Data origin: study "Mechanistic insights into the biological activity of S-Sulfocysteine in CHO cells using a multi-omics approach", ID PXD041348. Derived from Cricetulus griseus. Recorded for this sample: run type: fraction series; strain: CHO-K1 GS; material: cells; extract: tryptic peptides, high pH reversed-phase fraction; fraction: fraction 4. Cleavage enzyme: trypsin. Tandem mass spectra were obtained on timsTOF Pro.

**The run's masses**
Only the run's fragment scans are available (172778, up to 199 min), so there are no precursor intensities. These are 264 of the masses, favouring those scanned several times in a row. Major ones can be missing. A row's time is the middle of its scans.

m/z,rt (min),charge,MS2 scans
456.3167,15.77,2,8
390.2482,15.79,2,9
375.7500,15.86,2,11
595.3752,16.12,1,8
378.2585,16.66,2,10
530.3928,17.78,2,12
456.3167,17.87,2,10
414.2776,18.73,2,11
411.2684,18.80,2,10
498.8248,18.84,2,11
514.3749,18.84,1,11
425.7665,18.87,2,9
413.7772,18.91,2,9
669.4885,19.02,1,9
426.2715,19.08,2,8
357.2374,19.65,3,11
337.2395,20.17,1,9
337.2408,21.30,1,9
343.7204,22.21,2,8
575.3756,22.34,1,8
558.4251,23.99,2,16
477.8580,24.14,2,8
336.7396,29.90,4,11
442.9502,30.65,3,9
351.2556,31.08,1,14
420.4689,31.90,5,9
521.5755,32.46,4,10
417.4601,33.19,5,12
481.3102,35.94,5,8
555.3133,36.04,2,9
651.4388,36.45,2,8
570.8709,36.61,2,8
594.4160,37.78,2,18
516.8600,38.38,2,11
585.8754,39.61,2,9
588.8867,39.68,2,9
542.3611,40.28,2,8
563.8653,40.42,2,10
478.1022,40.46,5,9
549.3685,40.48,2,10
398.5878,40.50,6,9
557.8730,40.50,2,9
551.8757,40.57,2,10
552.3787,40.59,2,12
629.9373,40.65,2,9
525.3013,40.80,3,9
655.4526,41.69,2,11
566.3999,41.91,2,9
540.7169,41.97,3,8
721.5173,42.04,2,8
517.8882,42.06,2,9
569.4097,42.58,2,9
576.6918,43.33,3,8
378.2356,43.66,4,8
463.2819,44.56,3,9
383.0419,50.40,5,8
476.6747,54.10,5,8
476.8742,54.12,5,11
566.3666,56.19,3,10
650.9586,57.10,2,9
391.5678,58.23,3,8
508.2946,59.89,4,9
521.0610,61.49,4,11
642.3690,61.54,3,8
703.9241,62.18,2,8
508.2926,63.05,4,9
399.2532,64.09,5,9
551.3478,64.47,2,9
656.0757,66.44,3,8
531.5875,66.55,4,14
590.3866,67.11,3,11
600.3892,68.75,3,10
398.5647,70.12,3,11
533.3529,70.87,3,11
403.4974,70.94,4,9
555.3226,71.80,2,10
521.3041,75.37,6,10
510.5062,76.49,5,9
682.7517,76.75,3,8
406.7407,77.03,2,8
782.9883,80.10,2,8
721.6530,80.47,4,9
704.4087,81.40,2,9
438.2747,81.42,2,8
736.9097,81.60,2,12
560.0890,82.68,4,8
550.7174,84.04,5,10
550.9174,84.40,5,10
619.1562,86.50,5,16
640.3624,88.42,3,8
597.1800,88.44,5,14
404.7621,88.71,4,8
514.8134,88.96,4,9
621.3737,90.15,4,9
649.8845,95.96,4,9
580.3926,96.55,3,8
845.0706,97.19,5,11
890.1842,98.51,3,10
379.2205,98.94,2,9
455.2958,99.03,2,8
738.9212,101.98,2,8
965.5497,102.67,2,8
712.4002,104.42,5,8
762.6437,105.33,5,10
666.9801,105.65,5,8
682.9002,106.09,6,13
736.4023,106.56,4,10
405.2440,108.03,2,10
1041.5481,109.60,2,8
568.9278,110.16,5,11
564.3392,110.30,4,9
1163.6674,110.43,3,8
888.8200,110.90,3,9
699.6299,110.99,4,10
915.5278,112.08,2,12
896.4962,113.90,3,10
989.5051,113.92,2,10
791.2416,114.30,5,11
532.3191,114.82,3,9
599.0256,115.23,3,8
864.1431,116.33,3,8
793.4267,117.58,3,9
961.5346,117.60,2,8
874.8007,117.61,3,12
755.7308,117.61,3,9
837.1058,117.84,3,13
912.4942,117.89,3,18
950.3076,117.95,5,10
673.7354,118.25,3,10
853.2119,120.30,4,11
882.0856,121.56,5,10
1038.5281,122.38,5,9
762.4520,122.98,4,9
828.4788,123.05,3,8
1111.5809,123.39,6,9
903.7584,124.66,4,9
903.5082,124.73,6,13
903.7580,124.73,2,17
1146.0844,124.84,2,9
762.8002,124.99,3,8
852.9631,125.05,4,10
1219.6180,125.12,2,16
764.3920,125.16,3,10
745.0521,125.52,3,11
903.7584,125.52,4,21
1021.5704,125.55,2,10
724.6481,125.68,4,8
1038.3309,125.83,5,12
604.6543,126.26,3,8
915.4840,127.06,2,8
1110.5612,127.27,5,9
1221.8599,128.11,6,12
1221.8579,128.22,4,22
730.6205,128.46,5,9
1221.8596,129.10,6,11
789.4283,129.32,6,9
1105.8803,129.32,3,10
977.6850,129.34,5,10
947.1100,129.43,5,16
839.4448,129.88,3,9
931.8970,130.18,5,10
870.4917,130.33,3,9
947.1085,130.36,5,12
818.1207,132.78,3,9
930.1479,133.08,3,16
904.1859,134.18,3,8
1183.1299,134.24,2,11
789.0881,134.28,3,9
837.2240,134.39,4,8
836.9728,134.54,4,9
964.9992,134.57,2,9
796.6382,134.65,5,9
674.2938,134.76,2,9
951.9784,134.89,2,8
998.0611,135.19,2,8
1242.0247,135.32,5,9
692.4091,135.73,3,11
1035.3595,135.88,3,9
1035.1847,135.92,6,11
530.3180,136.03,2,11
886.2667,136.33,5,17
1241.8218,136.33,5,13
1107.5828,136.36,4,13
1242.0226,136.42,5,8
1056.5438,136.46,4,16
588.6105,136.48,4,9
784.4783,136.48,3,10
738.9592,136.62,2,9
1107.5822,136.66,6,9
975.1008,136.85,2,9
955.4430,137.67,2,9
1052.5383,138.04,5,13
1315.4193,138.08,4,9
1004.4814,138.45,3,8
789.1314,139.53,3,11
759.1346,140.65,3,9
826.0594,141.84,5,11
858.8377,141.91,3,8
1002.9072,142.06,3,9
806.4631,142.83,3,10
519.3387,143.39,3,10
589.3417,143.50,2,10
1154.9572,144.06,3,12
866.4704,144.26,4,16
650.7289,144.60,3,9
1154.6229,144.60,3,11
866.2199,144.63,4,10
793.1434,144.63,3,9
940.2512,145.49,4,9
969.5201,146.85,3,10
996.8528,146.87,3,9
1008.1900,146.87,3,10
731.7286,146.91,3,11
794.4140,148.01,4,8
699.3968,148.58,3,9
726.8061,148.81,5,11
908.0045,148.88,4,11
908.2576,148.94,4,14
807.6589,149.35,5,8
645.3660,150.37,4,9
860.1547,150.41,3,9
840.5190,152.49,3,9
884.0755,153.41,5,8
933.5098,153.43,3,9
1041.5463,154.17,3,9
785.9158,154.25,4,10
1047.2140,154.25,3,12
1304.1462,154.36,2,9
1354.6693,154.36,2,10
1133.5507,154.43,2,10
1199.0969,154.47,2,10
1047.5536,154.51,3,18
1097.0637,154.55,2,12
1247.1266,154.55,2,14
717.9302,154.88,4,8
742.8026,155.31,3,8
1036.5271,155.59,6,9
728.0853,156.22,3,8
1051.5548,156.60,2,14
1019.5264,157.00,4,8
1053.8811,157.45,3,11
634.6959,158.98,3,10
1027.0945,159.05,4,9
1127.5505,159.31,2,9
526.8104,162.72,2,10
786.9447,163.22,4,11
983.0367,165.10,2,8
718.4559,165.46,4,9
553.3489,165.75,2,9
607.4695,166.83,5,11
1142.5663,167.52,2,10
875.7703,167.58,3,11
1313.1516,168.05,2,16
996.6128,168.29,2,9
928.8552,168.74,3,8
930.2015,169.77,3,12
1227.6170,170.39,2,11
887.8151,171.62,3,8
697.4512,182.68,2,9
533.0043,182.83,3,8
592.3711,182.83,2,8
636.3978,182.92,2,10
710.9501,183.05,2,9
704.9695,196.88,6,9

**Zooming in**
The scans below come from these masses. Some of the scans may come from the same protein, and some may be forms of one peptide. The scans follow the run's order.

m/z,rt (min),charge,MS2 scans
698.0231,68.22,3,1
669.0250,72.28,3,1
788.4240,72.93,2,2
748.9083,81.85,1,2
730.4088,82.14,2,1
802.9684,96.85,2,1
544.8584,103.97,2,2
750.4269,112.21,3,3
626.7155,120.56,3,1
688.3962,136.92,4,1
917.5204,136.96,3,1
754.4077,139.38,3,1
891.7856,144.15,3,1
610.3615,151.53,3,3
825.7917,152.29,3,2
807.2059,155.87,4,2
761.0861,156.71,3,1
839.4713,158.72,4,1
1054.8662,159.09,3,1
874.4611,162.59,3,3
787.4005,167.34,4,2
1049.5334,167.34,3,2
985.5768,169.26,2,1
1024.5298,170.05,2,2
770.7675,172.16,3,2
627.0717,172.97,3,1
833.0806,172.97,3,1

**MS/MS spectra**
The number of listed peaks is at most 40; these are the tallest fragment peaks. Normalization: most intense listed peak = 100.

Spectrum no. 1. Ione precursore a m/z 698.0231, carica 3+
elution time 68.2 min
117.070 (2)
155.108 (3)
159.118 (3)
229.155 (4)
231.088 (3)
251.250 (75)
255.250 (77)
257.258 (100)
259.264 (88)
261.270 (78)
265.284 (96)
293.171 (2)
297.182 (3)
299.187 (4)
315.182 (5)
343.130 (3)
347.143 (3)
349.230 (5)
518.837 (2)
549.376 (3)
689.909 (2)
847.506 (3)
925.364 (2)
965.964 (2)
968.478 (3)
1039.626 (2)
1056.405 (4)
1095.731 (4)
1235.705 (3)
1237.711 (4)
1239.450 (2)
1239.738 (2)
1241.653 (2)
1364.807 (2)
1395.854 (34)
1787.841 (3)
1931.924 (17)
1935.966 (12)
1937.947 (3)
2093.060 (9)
ID: (+304.21)-AK(+304.21)IDMSSNNGC(+57.02)MR
Posterior probability: 0.60
Peak assignments: y8 = 925.36; y9 = 1056.41; b4^2 = 518.84; b6-NH3 = 1237.71

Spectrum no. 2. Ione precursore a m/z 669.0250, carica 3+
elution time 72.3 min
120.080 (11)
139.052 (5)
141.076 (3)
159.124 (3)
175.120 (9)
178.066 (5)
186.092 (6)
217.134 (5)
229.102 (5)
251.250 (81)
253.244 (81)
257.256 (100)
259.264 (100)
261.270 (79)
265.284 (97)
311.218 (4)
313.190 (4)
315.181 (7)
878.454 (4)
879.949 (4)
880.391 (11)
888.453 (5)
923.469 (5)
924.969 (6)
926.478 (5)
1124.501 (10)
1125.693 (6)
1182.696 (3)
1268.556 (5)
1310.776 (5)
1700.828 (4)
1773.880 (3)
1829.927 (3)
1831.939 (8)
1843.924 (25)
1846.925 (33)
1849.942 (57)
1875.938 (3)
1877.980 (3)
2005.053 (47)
ID: (+304.21)-K(+304.21)GSPFGQSC(+57.02)C(+57.02)LR
Posterior probability: 0.90
Peak assignments: y1 = 175.12; y7 = 880.39; y9 = 1124.50; y11 = 1268.56; b5 = 1125.69; b7 = 1310.78; b10-NH3 = 1700.83; imm F = 120.08

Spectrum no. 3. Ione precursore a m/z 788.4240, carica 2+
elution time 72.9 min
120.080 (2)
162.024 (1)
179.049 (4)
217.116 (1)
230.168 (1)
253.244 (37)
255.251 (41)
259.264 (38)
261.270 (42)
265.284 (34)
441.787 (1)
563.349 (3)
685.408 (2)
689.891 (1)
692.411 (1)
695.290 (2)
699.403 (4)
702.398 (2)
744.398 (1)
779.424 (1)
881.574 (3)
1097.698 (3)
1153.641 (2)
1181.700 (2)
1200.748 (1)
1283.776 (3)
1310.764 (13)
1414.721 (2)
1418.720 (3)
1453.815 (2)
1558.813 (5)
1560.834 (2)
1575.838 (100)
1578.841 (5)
ID: (+304.21)-K(+304.21)GSPFGQSC(+57.02)
Posterior probability: 0.60
Peak assignments: y1 = 179.05; y6 = 695.29; b3 = 881.57; b5^2 = 563.35; b7 = 1310.76; b8^2 = 699.40; p-H2O^2 = 779.42; p = 1575.84; imm F = 120.08

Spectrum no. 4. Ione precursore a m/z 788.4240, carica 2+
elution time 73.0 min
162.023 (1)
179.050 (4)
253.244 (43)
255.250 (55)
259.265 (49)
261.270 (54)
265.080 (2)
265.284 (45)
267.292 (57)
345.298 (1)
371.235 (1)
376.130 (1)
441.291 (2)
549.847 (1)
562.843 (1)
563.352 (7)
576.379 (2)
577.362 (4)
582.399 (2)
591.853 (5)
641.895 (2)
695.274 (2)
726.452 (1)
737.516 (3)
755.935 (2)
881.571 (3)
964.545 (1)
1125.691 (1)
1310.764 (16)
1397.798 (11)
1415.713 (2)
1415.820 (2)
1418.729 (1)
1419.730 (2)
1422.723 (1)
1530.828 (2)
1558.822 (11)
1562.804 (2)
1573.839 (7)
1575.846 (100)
Against scan 2, the neutral mass is about 429.22 Da lighter. Recurring here: that scan's b5 and b7. Shifted by that mass: scan 2's y9 to 695.27 (y6 here).
ID: (+304.21)-K(+304.21)GSPFGQSC(+57.02)
Posterior probability: 0.85
Peak assignments: y1 = 179.05; y6 = 695.27; b1 = 737.52; b3 = 881.57; b5 = 1125.69; b5^2 = 563.35; b6^2 = 591.85; b7 = 1310.76; b8 = 1397.80; y3-H2O = 376.13; p = 1575.85

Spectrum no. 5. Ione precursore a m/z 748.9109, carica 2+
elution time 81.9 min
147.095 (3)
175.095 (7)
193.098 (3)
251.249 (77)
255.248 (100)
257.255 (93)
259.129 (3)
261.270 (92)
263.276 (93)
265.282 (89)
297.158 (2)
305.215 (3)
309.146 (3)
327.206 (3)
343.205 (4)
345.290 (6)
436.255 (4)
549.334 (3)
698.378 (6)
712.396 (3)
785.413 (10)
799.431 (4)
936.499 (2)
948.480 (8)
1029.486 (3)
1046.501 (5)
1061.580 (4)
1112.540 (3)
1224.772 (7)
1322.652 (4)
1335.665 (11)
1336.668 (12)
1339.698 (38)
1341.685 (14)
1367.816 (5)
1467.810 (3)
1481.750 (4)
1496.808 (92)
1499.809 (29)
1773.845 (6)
ID: (+304.21)-MLYSSC(+57.02)K(+304.21)
Posterior probability: 0.90
Peak assignments: y3 = 698.38; y4 = 785.41; y5 = 948.48; y6 = 1061.58; b1 = 436.26; b2 = 549.33; b3 = 712.40; b4 = 799.43; b6 = 1046.50; p = 1496.81; tag ion = 305.22

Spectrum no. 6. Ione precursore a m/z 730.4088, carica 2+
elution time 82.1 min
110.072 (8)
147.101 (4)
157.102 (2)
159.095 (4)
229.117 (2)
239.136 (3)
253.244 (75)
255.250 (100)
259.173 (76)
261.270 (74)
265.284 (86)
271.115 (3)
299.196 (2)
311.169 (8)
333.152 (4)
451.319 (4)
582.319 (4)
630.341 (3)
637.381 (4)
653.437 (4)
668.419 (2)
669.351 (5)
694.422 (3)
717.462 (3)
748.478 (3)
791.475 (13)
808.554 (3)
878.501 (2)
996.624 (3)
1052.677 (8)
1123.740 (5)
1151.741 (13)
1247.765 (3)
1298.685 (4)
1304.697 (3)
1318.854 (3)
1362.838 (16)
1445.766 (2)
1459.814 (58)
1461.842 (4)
ID: (+304.21)-NYSPGWK(+304.21)
Posterior probability: 0.65
Peak assignments: y1 = 451.32; y3 = 694.42; y4 = 791.48; y5 = 878.50; b2 = 582.32; b3 = 669.35; p = 1459.81

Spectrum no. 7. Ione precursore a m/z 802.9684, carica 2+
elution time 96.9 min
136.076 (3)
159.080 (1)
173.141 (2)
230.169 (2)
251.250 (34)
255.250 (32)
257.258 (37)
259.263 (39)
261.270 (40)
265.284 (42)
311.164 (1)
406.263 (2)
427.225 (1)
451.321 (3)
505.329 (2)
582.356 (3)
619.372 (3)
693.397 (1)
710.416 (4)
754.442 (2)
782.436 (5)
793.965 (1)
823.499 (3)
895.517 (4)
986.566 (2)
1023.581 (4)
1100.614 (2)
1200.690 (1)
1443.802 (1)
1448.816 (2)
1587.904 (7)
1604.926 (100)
ID: (+304.21)-TVNYIQMK(+304.21)
Posterior probability: 0.90
Peak assignments: y1 = 451.32; y2 = 582.36; y3 = 710.42; y4 = 823.50; y5 = 986.57; y6 = 1100.61; b1 = 406.26; b2 = 505.33; b3 = 619.37; b4 = 782.44; b5 = 895.52; b6 = 1023.58; y3-NH3 = 693.40; a4 = 754.44; p-H2O^2 = 793.97; p = 1604.93; imm Y = 136.08

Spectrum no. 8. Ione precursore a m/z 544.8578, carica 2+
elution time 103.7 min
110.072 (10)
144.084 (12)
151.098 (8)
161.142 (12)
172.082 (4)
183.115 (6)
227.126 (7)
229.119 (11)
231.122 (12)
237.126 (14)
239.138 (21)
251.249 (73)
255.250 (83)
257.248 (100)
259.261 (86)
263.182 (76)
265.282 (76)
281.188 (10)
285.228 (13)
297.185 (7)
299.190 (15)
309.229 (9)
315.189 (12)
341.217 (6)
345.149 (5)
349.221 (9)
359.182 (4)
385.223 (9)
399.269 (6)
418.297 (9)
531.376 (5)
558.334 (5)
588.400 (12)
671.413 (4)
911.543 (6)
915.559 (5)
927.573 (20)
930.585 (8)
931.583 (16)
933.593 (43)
ID: (+304.21)-LLGVNIR
Posterior probability: 0.90
Peak assignments: y5 = 558.33; y6 = 671.41; b1 = 418.30; b2 = 531.38; b3 = 588.40; y3-NH3 = 385.22

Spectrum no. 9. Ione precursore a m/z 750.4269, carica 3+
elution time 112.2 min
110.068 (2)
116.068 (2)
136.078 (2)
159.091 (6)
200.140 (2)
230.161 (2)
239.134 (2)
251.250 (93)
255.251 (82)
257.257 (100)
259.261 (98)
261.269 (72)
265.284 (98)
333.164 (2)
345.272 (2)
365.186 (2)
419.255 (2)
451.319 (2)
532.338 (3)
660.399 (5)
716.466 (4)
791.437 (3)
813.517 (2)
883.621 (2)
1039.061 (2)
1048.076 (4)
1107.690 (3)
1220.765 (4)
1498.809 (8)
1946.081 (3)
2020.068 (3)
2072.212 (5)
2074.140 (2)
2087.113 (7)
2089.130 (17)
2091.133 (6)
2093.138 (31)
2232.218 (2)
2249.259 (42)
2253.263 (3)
ID: (+304.21)-NLQMWEEMK(+304.21)K(+304.21)
Posterior probability: 0.90
Peak assignments: y1 = 451.32; y2 = 883.62; b1 = 419.26; b2 = 532.34; b3 = 660.40; b4 = 791.44; p = 2249.26; imm W = 159.09

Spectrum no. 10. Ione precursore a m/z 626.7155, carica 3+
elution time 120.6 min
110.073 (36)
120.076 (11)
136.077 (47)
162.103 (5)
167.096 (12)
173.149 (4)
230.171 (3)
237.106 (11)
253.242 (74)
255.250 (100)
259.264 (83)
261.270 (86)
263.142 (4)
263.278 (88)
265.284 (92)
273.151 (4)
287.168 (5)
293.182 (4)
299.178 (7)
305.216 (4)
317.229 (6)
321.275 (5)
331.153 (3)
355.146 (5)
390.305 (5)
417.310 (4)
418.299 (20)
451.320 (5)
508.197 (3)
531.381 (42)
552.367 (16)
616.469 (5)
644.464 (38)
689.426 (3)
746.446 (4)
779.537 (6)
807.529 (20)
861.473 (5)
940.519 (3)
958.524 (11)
ID: (+304.21)-ILIYIPDGHTK(+304.21)
Posterior probability: 0.99
Peak assignments: y1 = 451.32; y2 = 552.37; y3 = 689.43; y4 = 746.45; y5 = 861.47; y6 = 958.52; b1 = 418.30; b2 = 531.38; b3 = 644.46; b4 = 807.53; y6-H2O = 940.52; a1 = 390.31; a3 = 616.47; a4 = 779.54; imm H = 110.07; imm Y = 136.08; tag ion = 305.22

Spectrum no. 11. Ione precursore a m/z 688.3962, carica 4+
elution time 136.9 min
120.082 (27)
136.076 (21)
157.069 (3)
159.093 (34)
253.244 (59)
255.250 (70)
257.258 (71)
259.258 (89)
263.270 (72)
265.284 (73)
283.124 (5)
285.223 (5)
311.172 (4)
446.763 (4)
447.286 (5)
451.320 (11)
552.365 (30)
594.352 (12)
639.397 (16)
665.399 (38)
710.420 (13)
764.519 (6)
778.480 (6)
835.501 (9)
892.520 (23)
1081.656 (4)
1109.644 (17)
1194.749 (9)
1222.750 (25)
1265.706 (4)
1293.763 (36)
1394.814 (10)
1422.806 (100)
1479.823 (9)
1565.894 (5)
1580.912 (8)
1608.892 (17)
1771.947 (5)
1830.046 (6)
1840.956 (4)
ID: (+304.21)-K(+304.21)EENLAEWYSQVITK(+304.21)
Posterior probability: 0.99
Peak assignments: y1 = 451.32; y2 = 552.37; y4 = 764.52; b4 = 1109.64; b6 = 1293.76; b7 = 1422.81; b8 = 1608.89; b9 = 1771.95; b10-H2O = 1840.96; a7 = 1394.81; imm Y = 136.08; imm W = 159.09
Another precursor seems to contribute: (+304.21)-AAFALGGLGSGFASTK(+304.21), charge 3, m/z 688.40; its peaks: b2 = 447.29; b3 = 594.35; y3 = 639.40; b5 = 778.48; b6 = 835.50; b7 = 892.52

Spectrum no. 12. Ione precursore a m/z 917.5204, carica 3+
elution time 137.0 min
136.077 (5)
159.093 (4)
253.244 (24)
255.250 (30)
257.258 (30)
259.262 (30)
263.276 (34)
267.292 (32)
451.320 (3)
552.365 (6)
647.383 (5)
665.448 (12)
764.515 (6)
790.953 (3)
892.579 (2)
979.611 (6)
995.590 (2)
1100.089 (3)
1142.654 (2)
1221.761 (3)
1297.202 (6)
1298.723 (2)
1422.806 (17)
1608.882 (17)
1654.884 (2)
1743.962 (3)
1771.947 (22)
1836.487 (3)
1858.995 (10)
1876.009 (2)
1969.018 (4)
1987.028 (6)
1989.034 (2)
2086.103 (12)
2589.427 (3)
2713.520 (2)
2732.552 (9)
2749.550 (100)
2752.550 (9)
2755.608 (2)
The same neutral mass as scan 11, at another charge and at about the same time. The peaks in common include scan 11's b7, b8, b9, y1, y2 and y4.
ID: (+304.21)-K(+304.21)EENLAEWYSQVITK(+304.21)
Posterior probability: 0.99
Peak assignments: y1 = 451.32; y2 = 552.37; y3 = 665.45; y4 = 764.52; y5 = 892.58; y6 = 979.61; y7 = 1142.65; b3 = 995.59; b6^2 = 647.38; b7 = 1422.81; b8 = 1608.88; b9 = 1771.95; b10 = 1859.00; b11 = 1987.03; b12 = 2086.10; b13^2 = 1100.09; b11-H2O = 1969.02; imm Y = 136.08; imm W = 159.09

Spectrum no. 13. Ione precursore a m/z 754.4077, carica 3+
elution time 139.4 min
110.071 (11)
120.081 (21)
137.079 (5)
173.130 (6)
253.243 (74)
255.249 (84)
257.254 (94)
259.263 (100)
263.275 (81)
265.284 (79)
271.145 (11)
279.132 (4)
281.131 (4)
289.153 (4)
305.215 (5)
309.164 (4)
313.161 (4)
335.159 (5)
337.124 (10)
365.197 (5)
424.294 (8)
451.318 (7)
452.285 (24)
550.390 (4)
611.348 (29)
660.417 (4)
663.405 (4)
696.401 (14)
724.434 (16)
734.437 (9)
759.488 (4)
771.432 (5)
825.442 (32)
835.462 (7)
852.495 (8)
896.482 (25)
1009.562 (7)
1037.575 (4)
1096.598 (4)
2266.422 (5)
ID: (+304.21)-FPFEALSQGQQLC(+57.02)K(+304.21)
Posterior probability: 0.99
Peak assignments: y1 = 451.32; y2 = 611.35; y3 = 724.43; y4 = 852.50; y6 = 1037.58; b1 = 452.29; b3 = 696.40; b4 = 825.44; b5 = 896.48; b6 = 1009.56; b7 = 1096.60; y4-NH3 = 835.46; a1 = 424.29; imm F = 120.08; tag ion = 305.22

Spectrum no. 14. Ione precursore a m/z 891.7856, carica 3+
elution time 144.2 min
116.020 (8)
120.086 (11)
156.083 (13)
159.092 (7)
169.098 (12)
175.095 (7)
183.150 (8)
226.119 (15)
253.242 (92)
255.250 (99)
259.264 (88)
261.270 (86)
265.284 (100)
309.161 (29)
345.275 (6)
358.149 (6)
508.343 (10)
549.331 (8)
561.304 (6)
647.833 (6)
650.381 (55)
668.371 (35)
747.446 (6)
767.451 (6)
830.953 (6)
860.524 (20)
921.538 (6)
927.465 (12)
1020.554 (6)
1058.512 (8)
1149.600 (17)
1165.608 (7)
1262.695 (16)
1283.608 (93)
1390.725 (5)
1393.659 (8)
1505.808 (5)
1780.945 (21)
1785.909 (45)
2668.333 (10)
ID: (+304.21)-PFTPLC(+57.02)ELQPGAMC(+57.02)VC(+57.02)GK(+304.21)
Posterior probability: 0.99
Peak assignments: y2 = 508.34; y3 = 668.37; y4 = 767.45; y5 = 927.47; y6 = 1058.51; y9 = 1283.61; b2 = 549.33; b3 = 650.38; b4 = 747.45; b5 = 860.52; b6 = 1020.55; b7 = 1149.60; b8 = 1262.70; b9 = 1390.73; int. PGA = 226.12

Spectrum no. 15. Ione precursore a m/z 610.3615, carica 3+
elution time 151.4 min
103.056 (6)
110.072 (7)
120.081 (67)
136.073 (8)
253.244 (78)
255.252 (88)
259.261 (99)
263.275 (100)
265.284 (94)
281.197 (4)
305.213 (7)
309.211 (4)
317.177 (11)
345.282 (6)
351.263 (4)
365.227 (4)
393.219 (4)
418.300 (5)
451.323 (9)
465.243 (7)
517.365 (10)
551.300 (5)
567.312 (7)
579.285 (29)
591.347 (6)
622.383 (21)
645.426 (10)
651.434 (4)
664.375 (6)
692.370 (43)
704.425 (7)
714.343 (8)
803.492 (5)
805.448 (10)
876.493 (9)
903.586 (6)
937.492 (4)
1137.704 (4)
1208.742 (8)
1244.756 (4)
ID: (+304.21)-C(+57.02)NIIAAFIGNK(+304.21)
Posterior probability: 0.99
Peak assignments: y1 = 451.32; y3 = 622.38; y8 = 1137.70; b1 = 465.24; b2 = 579.29; b3 = 692.37; b4 = 805.45; b5 = 876.49; a2 = 551.30; a3 = 664.38; imm F = 120.08; tag ion = 305.21

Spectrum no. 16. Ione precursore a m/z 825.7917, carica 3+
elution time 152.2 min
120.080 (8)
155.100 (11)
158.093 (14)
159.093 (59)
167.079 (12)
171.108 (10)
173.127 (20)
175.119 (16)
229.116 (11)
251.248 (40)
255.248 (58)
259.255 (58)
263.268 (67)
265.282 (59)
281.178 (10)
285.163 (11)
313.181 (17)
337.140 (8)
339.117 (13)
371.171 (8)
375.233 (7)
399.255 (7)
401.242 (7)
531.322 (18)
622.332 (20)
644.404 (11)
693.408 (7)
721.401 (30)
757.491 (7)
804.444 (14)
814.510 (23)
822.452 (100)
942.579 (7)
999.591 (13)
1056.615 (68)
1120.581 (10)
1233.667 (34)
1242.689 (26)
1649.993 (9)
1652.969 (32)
ID: (+304.21)-ETSVTPSNLWGGQGLLGVSIR
Posterior probability: 0.99
Peak assignments: y1 = 175.12; y3 = 375.23; y5 = 531.32; y6 = 644.40; y7 = 757.49; y8 = 814.51; y9 = 942.58; y10 = 999.59; y11 = 1056.62; y12 = 1242.69; b3 = 622.33; b4 = 721.40; b5 = 822.45; b8 = 1120.58; b9 = 1233.67; y1-NH3 = 158.09; b5-H2O = 804.44; a4 = 693.41; imm W = 159.09

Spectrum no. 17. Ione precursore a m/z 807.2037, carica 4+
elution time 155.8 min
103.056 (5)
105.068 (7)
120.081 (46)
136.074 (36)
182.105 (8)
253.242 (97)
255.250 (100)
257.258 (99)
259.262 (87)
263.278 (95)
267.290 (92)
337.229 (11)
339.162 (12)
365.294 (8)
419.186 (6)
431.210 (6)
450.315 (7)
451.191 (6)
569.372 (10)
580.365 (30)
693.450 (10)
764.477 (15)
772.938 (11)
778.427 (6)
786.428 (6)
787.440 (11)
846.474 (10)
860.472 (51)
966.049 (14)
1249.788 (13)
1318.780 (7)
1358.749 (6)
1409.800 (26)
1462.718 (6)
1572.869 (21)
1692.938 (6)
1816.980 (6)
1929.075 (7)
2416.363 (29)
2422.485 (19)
ID: (+304.21)-K(+304.21)LGVENC(+57.02)YFPIFVSQAALEK(+304.21)
Posterior probability: 0.90
Peak assignments: y2 = 580.37; y3 = 693.45; y4 = 764.48; b6 = 1249.79; b7 = 1409.80; b8 = 1572.87; b9^2 = 860.47; b10 = 1816.98; b8-NH3^2 = 778.43; imm F = 120.08; imm Y = 136.07

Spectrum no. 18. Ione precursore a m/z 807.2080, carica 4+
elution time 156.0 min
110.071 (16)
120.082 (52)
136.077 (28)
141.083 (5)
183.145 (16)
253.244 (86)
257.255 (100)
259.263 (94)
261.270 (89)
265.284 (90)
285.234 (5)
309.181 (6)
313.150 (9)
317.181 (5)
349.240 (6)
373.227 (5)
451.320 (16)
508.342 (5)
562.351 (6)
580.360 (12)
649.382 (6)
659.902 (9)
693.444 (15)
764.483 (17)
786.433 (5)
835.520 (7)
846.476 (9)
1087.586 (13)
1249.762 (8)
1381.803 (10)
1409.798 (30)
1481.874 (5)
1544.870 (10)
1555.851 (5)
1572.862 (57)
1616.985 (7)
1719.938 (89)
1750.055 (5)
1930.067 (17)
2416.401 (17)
Same precursor as scan 17 and at about the same time. Shared peaks include that scan's b6, b7, b8, y2, y3 and y4.
ID: (+304.21)-K(+304.21)LGVENC(+57.02)YFPIFVSQAALEK(+304.21)
Posterior probability: 0.99
Peak assignments: y1 = 451.32; y2 = 580.36; y3 = 693.44; y4 = 764.48; y5 = 835.52; b6 = 1249.76; b7 = 1409.80; b8 = 1572.86; b9 = 1719.94; b11 = 1930.07; y2-H2O = 562.35; b8-NH3 = 1555.85; a7 = 1381.80; a8 = 1544.87; imm F = 120.08; imm Y = 136.08

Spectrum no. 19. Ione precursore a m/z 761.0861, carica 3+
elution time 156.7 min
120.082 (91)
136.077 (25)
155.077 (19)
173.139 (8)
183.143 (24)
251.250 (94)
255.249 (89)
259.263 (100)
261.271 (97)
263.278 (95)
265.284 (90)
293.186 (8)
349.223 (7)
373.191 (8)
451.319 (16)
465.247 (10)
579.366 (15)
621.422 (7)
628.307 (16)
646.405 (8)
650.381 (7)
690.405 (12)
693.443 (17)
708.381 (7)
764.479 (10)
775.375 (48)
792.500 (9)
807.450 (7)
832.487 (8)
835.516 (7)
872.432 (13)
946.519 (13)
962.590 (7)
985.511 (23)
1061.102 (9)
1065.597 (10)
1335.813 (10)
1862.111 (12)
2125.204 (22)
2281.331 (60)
Against scan 17, this peptide measures about 944.55 Da lighter. Recurring here: that scan's y3 and y4. Moved by the same mass: that scan's b7 to 465.25 (b1 here), b8 to 628.31 (b2 here), b10 to 872.43 (b4 here).
ID: (+304.21)-C(+57.02)YFPIFVSQAALEK(+304.21)
Posterior probability: 0.99
Peak assignments: y1 = 451.32; y3 = 693.44; y4 = 764.48; y5 = 835.52; b1 = 465.25; b2 = 628.31; b3 = 775.38; b4 = 872.43; b5 = 985.51; imm F = 120.08; imm Y = 136.08

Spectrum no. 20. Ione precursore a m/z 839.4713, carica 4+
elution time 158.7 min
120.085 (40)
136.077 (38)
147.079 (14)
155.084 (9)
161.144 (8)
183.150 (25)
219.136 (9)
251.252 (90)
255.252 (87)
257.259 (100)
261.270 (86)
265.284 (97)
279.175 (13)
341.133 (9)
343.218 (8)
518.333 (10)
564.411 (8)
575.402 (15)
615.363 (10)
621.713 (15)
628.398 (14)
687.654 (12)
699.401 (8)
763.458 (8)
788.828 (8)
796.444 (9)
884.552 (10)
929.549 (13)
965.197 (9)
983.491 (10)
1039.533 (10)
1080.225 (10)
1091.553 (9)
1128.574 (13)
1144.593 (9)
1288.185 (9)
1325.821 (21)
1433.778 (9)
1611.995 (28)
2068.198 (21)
ID: (+304.21)-LGVENC(+57.02)YFPIFVSQAALEK(+304.21)EK(+304.21)
Posterior probability: 0.60
Peak assignments: y6 = 1325.82; y11^2 = 929.55; y13 = 2068.20; imm Y = 136.08

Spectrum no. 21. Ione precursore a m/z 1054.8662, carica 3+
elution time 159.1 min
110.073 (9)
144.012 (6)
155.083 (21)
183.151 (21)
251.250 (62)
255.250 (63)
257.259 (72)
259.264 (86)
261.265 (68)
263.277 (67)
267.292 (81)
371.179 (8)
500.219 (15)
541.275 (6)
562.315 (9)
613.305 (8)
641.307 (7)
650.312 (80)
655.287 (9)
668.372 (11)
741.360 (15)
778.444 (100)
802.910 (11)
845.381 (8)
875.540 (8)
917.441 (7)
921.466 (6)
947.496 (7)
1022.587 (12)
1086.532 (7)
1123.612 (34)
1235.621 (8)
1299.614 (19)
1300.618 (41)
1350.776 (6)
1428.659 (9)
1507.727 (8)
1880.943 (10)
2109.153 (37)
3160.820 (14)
ID: (+304.21)-SLC(+57.02)IPFTPLC(+57.02)ELQPGAM(+15.99)C(+57.02)VC(+57.02)GK(+304.21)
Posterior probability: 0.60
Peak assignments: y3 = 668.37; y9 = 1299.61; y9^2 = 650.31; b4 = 778.44; b7 = 1123.61; y9-CH4SO = 1235.62; int. PLC(+57.02)E = 500.22; int. PLC(+57.02)EL = 613.31; int. PLC(+57.02)ELQ = 741.36

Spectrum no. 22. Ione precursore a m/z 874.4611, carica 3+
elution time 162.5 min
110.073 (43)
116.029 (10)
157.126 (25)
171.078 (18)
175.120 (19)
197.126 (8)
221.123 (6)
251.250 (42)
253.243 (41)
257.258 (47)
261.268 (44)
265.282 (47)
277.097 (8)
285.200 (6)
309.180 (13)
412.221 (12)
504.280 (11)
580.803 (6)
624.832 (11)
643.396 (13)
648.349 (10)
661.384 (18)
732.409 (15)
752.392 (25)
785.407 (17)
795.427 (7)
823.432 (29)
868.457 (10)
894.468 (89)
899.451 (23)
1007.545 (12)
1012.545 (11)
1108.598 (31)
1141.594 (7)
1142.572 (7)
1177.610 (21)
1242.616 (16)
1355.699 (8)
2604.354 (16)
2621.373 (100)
ID: (+304.21)-LSSC(+57.02)AALTSALTELNHC(+57.02)LSLR
Posterior probability: 0.99
Peak assignments: y1 = 175.12; y5 = 648.35; y6 = 785.41; y7 = 899.45; y8 = 1012.55; y9 = 1141.59; y10 = 1242.62; y11 = 1355.70; b4 = 752.39; b5 = 823.43; b6 = 894.47; b7 = 1007.55; b8 = 1108.60; b9-H2O = 1177.61; p-H2O^3 = 868.46; p = 2621.37; imm H = 110.07

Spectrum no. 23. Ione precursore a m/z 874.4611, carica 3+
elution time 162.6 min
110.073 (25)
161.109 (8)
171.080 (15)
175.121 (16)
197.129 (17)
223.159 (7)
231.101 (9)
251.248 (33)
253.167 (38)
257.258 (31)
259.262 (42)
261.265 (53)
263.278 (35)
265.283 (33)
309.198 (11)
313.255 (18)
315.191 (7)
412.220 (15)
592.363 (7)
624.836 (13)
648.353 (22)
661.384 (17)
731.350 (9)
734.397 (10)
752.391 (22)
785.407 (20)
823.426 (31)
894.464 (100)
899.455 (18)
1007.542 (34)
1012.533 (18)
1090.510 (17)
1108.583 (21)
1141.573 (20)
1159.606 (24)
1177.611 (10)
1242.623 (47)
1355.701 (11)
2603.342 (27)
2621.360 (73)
Same precursor as scan 22 and at about the same time. Recurring here: scan 22's y1, y5, y6, y7, y8, y9, y10 and y11.
ID: (+304.21)-LSSC(+57.02)AALTSALTELNHC(+57.02)LSLR
Posterior probability: 0.99
Peak assignments: y1 = 175.12; y5 = 648.35; y6 = 785.41; y7 = 899.46; y8 = 1012.53; y9 = 1141.57; y10 = 1242.62; y11 = 1355.70; b3 = 592.36; b4 = 752.39; b5 = 823.43; b6 = 894.46; b7 = 1007.54; b8 = 1108.58; b9-H2O = 1177.61; p = 2621.36; imm H = 110.07

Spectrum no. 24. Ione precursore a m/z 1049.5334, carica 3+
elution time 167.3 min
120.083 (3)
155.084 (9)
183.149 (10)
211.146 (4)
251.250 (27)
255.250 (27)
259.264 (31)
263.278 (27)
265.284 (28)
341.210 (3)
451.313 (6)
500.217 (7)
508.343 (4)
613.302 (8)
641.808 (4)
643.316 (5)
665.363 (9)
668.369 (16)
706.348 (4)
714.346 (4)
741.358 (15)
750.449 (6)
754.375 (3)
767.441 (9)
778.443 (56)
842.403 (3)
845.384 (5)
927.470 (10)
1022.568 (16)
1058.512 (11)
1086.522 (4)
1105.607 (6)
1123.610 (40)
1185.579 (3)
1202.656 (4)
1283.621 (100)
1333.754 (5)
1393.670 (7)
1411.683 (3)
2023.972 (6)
Compared with scan 14, the neutral mass is about 473.24 Da heavier. The peaks in common include scan 14's y2, y3, y4, y5, y6 and y9. Moved by the same mass: that scan's b2 to 1022.57 (b6 here), b3 to 1123.61 (b7 here), b5 to 1333.75 (b9 here).
ID: (+304.21)-SLC(+57.02)IPFTPLC(+57.02)ELQPGAMC(+57.02)VC(+57.02)GK(+304.21)
Posterior probability: 0.99
Peak assignments: y1 = 451.31; y2 = 508.34; y3 = 668.37; y4 = 767.44; y5 = 927.47; y6 = 1058.51; y9 = 1283.62; y10 = 1411.68; y10^2 = 706.35; y15 = 2023.97; b3 = 665.36; b4 = 778.44; b6 = 1022.57; b7 = 1123.61; b9 = 1333.75; y11-NH3^2 = 754.38; b7-H2O = 1105.61; b8-H2O = 1202.66; a4 = 750.45; int. IP-CO = 183.15; int. IP = 211.15; int. PLC(+57.02)E = 500.22; int. PLC(+57.02)EL = 613.30; int. PLC(+57.02)ELQ = 741.36; imm F = 120.08

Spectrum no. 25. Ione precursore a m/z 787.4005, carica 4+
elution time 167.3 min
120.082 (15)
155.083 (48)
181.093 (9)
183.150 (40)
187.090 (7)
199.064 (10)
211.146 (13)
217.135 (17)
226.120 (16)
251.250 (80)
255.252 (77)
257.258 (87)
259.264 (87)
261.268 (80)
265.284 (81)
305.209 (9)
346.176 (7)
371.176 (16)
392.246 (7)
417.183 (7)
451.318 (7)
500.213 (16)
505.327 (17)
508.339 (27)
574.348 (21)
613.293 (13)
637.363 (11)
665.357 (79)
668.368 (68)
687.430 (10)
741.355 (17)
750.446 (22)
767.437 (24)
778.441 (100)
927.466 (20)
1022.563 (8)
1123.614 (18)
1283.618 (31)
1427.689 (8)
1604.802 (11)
Same neutral mass as scan 24, in a different charge state and at about the same time. Shared peaks include that scan's b6, b7, y1, y2, y3, y4, y5 and y9.
ID: (+304.21)-SLC(+57.02)IPFTPLC(+57.02)ELQPGAMC(+57.02)VC(+57.02)GK(+304.21)
Posterior probability: 0.99
Peak assignments: y1 = 451.32; y2 = 508.34; y3 = 668.37; y4 = 767.44; y5 = 927.47; y9 = 1283.62; b1 = 392.25; b2 = 505.33; b3 = 665.36; b4 = 778.44; b6 = 1022.56; b7 = 1123.61; b11-H2O = 1604.80; a3 = 637.36; a4 = 750.45; int. PFT = 346.18; int. C(+57.02)IP = 371.18; int. PLC(+57.02)E = 500.21; int. PLC(+57.02)ELQ = 741.36; imm F = 120.08

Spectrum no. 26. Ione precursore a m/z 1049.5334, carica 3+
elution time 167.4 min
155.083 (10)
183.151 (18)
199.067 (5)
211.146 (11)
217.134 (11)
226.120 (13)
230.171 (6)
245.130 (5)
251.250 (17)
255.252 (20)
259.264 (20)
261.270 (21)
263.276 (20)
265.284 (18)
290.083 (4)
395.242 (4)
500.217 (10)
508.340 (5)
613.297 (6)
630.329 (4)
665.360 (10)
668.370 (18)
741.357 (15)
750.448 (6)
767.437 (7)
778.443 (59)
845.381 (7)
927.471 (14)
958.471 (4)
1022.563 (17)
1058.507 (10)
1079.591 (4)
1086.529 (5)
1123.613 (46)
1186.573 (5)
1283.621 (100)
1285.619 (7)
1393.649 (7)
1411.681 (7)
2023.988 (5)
Same precursor as scan 24 and at about the same time. The peaks in common include scan 24's y2, y3, y4, y5, y6, y9, y10 and y15.
ID: (+304.21)-SLC(+57.02)IPFTPLC(+57.02)ELQPGAMC(+57.02)VC(+57.02)GK(+304.21)
Posterior probability: 0.99
Peak assignments: y2 = 508.34; y3 = 668.37; y4 = 767.44; y5 = 927.47; y6 = 1058.51; y8 = 1186.57; y9 = 1283.62; y10 = 1411.68; y15 = 2023.99; b3 = 665.36; b4 = 778.44; b6 = 1022.56; b7 = 1123.61; a4 = 750.45; int. PG = 155.08; int. IP = 211.15; int. PF-CO = 217.13; int. QP = 226.12; int. PF = 245.13; int. PLC(+57.02)E = 500.22; int. PLC(+57.02)EL = 613.30; int. PLC(+57.02)ELQ = 741.36

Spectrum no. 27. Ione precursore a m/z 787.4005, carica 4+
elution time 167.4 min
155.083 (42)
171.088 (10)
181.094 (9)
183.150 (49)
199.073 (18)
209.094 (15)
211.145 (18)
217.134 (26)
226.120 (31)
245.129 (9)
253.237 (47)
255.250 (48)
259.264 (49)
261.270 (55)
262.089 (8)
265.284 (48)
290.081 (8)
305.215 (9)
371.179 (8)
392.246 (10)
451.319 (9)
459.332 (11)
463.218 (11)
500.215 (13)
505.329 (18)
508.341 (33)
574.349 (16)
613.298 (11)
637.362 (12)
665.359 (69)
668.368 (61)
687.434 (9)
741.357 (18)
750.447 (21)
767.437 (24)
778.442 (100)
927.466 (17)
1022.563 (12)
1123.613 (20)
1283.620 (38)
The same precursor as scan 25 and at about the same time. Shared peaks include scan 25's b6, b7, y1, y2, y3, y4, y5 and y9.
ID: (+304.21)-SLC(+57.02)IPFTPLC(+57.02)ELQPGAMC(+57.02)VC(+57.02)GK(+304.21)
Posterior probability: 0.99
Peak assignments: y1 = 451.32; y2 = 508.34; y3 = 668.37; y4 = 767.44; y5 = 927.47; y9 = 1283.62; b1 = 392.25; b2 = 505.33; b3 = 665.36; b4 = 778.44; b6 = 1022.56; b7 = 1123.61; a3 = 637.36; a4 = 750.45; int. IP-CO = 183.15; int. IP = 211.15; int. PF-CO = 217.13; int. QP = 226.12; int. PF = 245.13; int. C(+57.02)E = 290.08; int. PLC(+57.02)E = 500.22; int. PLC(+57.02)EL = 613.30; int. PLC(+57.02)ELQ = 741.36; tag ion = 305.22

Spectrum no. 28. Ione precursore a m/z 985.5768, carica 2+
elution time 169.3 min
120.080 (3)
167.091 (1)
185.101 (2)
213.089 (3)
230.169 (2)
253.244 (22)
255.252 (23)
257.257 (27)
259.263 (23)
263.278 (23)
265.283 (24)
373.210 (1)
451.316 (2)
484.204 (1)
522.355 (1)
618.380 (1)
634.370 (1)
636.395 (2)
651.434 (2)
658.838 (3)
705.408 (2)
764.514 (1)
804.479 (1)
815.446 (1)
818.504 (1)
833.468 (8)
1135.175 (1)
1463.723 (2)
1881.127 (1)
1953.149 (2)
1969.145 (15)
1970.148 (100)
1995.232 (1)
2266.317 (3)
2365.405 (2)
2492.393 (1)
ID: (+304.21)-VTEAVEC(+57.02)LLSLK(+304.21)
Posterior probability: 0.90
Peak assignments: y1 = 451.32; y3 = 651.43; y4 = 764.51; b3 = 634.37; b4 = 705.41; b5 = 804.48; p = 1970.15
Another precursor seems to contribute: (+304.21)-ELASQPDVDGFLVGGASLK(+304.21)PEFVDIINAK(+304.21), charge 4, m/z 986.30; its peaks: y2 = 522.36; b3 = 618.38; y3 = 636.40; b5 = 833.47; b11 = 1463.72

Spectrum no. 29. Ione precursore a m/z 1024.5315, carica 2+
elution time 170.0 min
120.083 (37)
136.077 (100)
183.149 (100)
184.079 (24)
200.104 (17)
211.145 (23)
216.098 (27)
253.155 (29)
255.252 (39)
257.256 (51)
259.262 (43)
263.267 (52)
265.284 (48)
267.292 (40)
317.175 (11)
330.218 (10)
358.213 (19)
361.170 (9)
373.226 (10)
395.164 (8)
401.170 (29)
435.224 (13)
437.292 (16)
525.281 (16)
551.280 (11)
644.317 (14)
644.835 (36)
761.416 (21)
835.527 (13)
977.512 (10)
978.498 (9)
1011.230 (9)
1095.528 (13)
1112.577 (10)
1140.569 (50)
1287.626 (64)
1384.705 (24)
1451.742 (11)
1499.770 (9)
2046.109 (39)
ID: (+304.21)-LGVENC(+57.02)YFPIFVSQA
Posterior probability: 0.55
Peak assignments: y5 = 551.28; y7 = 761.42; b6 = 977.51; b7 = 1140.57; b8 = 1287.63; b9 = 1384.71; y2-H2O = 200.10; a7 = 1112.58; int. FPI = 358.21; imm F = 120.08; imm Y = 136.08

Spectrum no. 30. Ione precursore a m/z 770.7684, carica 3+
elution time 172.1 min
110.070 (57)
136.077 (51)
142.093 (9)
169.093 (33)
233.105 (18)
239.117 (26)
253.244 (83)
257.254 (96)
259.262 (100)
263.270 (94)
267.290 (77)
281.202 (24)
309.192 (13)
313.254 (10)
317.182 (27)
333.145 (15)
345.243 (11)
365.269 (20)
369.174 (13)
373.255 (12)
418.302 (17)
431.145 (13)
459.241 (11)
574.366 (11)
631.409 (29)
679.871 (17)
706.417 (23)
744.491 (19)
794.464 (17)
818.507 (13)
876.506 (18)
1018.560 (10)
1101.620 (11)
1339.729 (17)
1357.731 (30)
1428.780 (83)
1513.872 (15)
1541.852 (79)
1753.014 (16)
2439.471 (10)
ID: (+304.21)-ITWLAETTHALPIPAIC(+57.02)V
Posterior probability: 0.55
Peak assignments: b1 = 418.30; b4 = 818.51; b9 = 1357.73; b10 = 1428.78; b11 = 1541.85; b13^2 = 876.51; b7-H2O = 1101.62; b9-H2O = 1339.73; a11 = 1513.87; imm H = 110.07

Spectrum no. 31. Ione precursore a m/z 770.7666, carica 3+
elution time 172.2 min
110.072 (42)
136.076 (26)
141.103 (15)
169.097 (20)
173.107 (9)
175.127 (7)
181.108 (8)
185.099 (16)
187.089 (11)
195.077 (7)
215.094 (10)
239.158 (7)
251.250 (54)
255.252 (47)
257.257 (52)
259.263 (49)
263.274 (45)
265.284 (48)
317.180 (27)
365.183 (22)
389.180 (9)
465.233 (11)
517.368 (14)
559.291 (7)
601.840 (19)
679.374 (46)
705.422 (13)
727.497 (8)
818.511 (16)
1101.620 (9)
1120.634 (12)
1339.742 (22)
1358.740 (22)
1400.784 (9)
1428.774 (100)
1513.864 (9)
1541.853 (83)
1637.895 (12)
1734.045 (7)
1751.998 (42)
ID: (+304.21)-ITWLAETTHALPIPAIC(+57.02)V
Posterior probability: 0.70
Peak assignments: y5 = 559.29; b3 = 705.42; b4 = 818.51; b9^2 = 679.37; b10 = 1428.77; b11 = 1541.85; b13 = 1752.00; b7-H2O = 1101.62; b9-H2O = 1339.74; a10 = 1400.78; a11 = 1513.86; imm H = 110.07

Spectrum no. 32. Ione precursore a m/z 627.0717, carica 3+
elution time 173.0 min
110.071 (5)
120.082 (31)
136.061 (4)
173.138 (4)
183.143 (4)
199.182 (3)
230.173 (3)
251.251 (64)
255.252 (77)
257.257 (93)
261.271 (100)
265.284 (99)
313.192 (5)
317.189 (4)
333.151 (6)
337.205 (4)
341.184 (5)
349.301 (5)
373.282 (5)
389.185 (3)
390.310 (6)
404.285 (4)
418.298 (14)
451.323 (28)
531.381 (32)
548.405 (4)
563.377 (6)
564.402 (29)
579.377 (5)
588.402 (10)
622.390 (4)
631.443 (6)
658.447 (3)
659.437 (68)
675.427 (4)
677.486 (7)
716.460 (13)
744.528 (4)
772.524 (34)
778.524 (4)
ID: (+304.21)-LLQIIDTTLLK(+304.21)
Posterior probability: 0.99
Peak assignments: y1 = 451.32; y2 = 564.40; y3 = 677.49; b1 = 418.30; b2 = 531.38; b3 = 659.44; b4 = 772.52; a3 = 631.44; a4 = 744.53

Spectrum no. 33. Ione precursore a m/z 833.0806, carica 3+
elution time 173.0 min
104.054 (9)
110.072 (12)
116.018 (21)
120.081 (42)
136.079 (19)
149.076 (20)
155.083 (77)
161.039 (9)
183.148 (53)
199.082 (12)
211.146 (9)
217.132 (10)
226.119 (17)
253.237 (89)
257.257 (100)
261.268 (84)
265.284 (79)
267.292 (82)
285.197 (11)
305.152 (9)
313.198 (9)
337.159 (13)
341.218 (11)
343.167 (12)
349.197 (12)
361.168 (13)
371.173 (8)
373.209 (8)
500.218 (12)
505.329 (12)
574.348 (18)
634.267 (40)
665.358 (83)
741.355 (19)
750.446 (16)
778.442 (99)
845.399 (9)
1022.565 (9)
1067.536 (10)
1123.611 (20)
Compared with scan 25, the neutral mass is about 649.35 Da lighter. Shared peaks include scan 25's b2, b3, b4, b6 and b7. Shifted by that mass: scan 25's y9 to 634.27 (y6 here).
ID: (+304.21)-SLC(+57.02)IPFTPLC(+57.02)ELQPGAMC(+57.02)V
Posterior probability: 0.90
Peak assignments: y6 = 634.27; b2 = 505.33; b3 = 665.36; b4 = 778.44; b6 = 1022.57; b7 = 1123.61; a4 = 750.45; int. PGA = 226.12; int. C(+57.02)IP = 371.17; int. PLC(+57.02)E = 500.22; int. PLC(+57.02)ELQ = 741.36; imm M = 104.05; imm F = 120.08

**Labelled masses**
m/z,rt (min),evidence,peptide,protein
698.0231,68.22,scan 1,(+304.21)-AK(+304.21)IDMSSNNGC(+57.02)MR (uncertain),"EPRS1, if the peptide is right"
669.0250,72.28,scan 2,(+304.21)-K(+304.21)GSPFGQSC(+57.02)C(+57.02)LR,EPRS1
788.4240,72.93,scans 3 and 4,(+304.21)-K(+304.21)GSPFGQSC(+57.02),EPRS1
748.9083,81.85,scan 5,(+304.21)-MLYSSC(+57.02)K(+304.21),Twinfilin-1 (A0A061I4E0)
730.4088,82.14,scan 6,(+304.21)-NYSPGWK(+304.21) (uncertain),"EPRS1, if the peptide is right"
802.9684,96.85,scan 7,(+304.21)-TVNYIQMK(+304.21),Twinfilin-1 (A0A061I4E0)
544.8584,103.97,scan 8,(+304.21)-LLGVNIR,EPRS1
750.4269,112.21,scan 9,(+304.21)-NLQMWEEMK(+304.21)K(+304.21),EPRS1
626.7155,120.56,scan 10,(+304.21)-ILIYIPDGHTK(+304.21),EPRS1
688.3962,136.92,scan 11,(+304.21)-K(+304.21)EENLAEWYSQVITK(+304.21),EPRS1
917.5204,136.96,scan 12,(+304.21)-K(+304.21)EENLAEWYSQVITK(+304.21),EPRS1
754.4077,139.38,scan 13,(+304.21)-FPFEALSQGQQLC(+57.02)K(+304.21),"Family with sequence similarity 76, member A (A0A8C2LNB4)"
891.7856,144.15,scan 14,(+304.21)-PFTPLC(+57.02)ELQPGAMC(+57.02)VC(+57.02)GK(+304.21),EPRS1
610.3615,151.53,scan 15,(+304.21)-C(+57.02)NIIAAFIGNK(+304.21),"Family with sequence similarity 76, member A (A0A8C2LNB4)"
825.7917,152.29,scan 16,(+304.21)-ETSVTPSNLWGGQGLLGVSIR,Gorasp2
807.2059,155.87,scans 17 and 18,(+304.21)-K(+304.21)LGVENC(+57.02)YFPIFVSQAALEK(+304.21),EPRS1
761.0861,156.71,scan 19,(+304.21)-C(+57.02)YFPIFVSQAALEK(+304.21),EPRS1
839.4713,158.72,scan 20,(+304.21)-LGVENC(+57.02)YFPIFVSQAALEK(+304.21)EK(+304.21) (uncertain),"EPRS1, if the peptide is right"
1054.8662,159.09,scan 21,(+304.21)-SLC(+57.02)IPFTPLC(+57.02)ELQPGAM(+15.99)C(+57.02)VC(+57.02)GK(+304.21) (uncertain),"EPRS1, if the peptide is right"
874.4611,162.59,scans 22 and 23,(+304.21)-LSSC(+57.02)AALTSALTELNHC(+57.02)LSLR,EPRS1
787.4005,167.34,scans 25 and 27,(+304.21)-SLC(+57.02)IPFTPLC(+57.02)ELQPGAMC(+57.02)VC(+57.02)GK(+304.21),EPRS1
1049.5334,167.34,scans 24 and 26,(+304.21)-SLC(+57.02)IPFTPLC(+57.02)ELQPGAMC(+57.02)VC(+57.02)GK(+304.21),EPRS1
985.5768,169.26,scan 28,(+304.21)-VTEAVEC(+57.02)LLSLK(+304.21),EPRS1
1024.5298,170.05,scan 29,(+304.21)-LGVENC(+57.02)YFPIFVSQA (uncertain),"EPRS1, if the peptide is right"
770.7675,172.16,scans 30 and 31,(+304.21)-ITWLAETTHALPIPAIC(+57.02)V (uncertain),"EPRS1, if the peptide is right"
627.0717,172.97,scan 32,(+304.21)-LLQIIDTTLLK(+304.21),Vps39
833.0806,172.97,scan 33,(+304.21)-SLC(+57.02)IPFTPLC(+57.02)ELQPGAMC(+57.02)V,EPRS1

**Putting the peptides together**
- Scans 2, 4, 8, 9, 10, 11, 12, 14, 17, 18, 19, 22, 23, 24, 25, 26, 27, 28 and 33: 13 peptides of Bifunctional glutamate/proline--tRNA ligase (EPRS1, Q7SIA2). These scans cover residues 89-109, 319-339, 698-708, 849-860, 1019-1033, 1069-1088, 1333-1339 and 1477-1498 of its 1511 residues. Scans 1, 3, 6, 20, 21, 29, 30 and 31 may belong here too.
- Scans 5 and 7: 2 peptides of Twinfilin-1 (H671_4g11818, A0A061I4E0). These scans cover residues 239-246 and 312-318 of its 391 residues.
- Scans 13 and 15: 2 peptides of Family with sequence similarity 76, member A (LOC100764627, A0A8C2LNB4). These scans cover residues 14-27 and 74-84 of its 307 residues.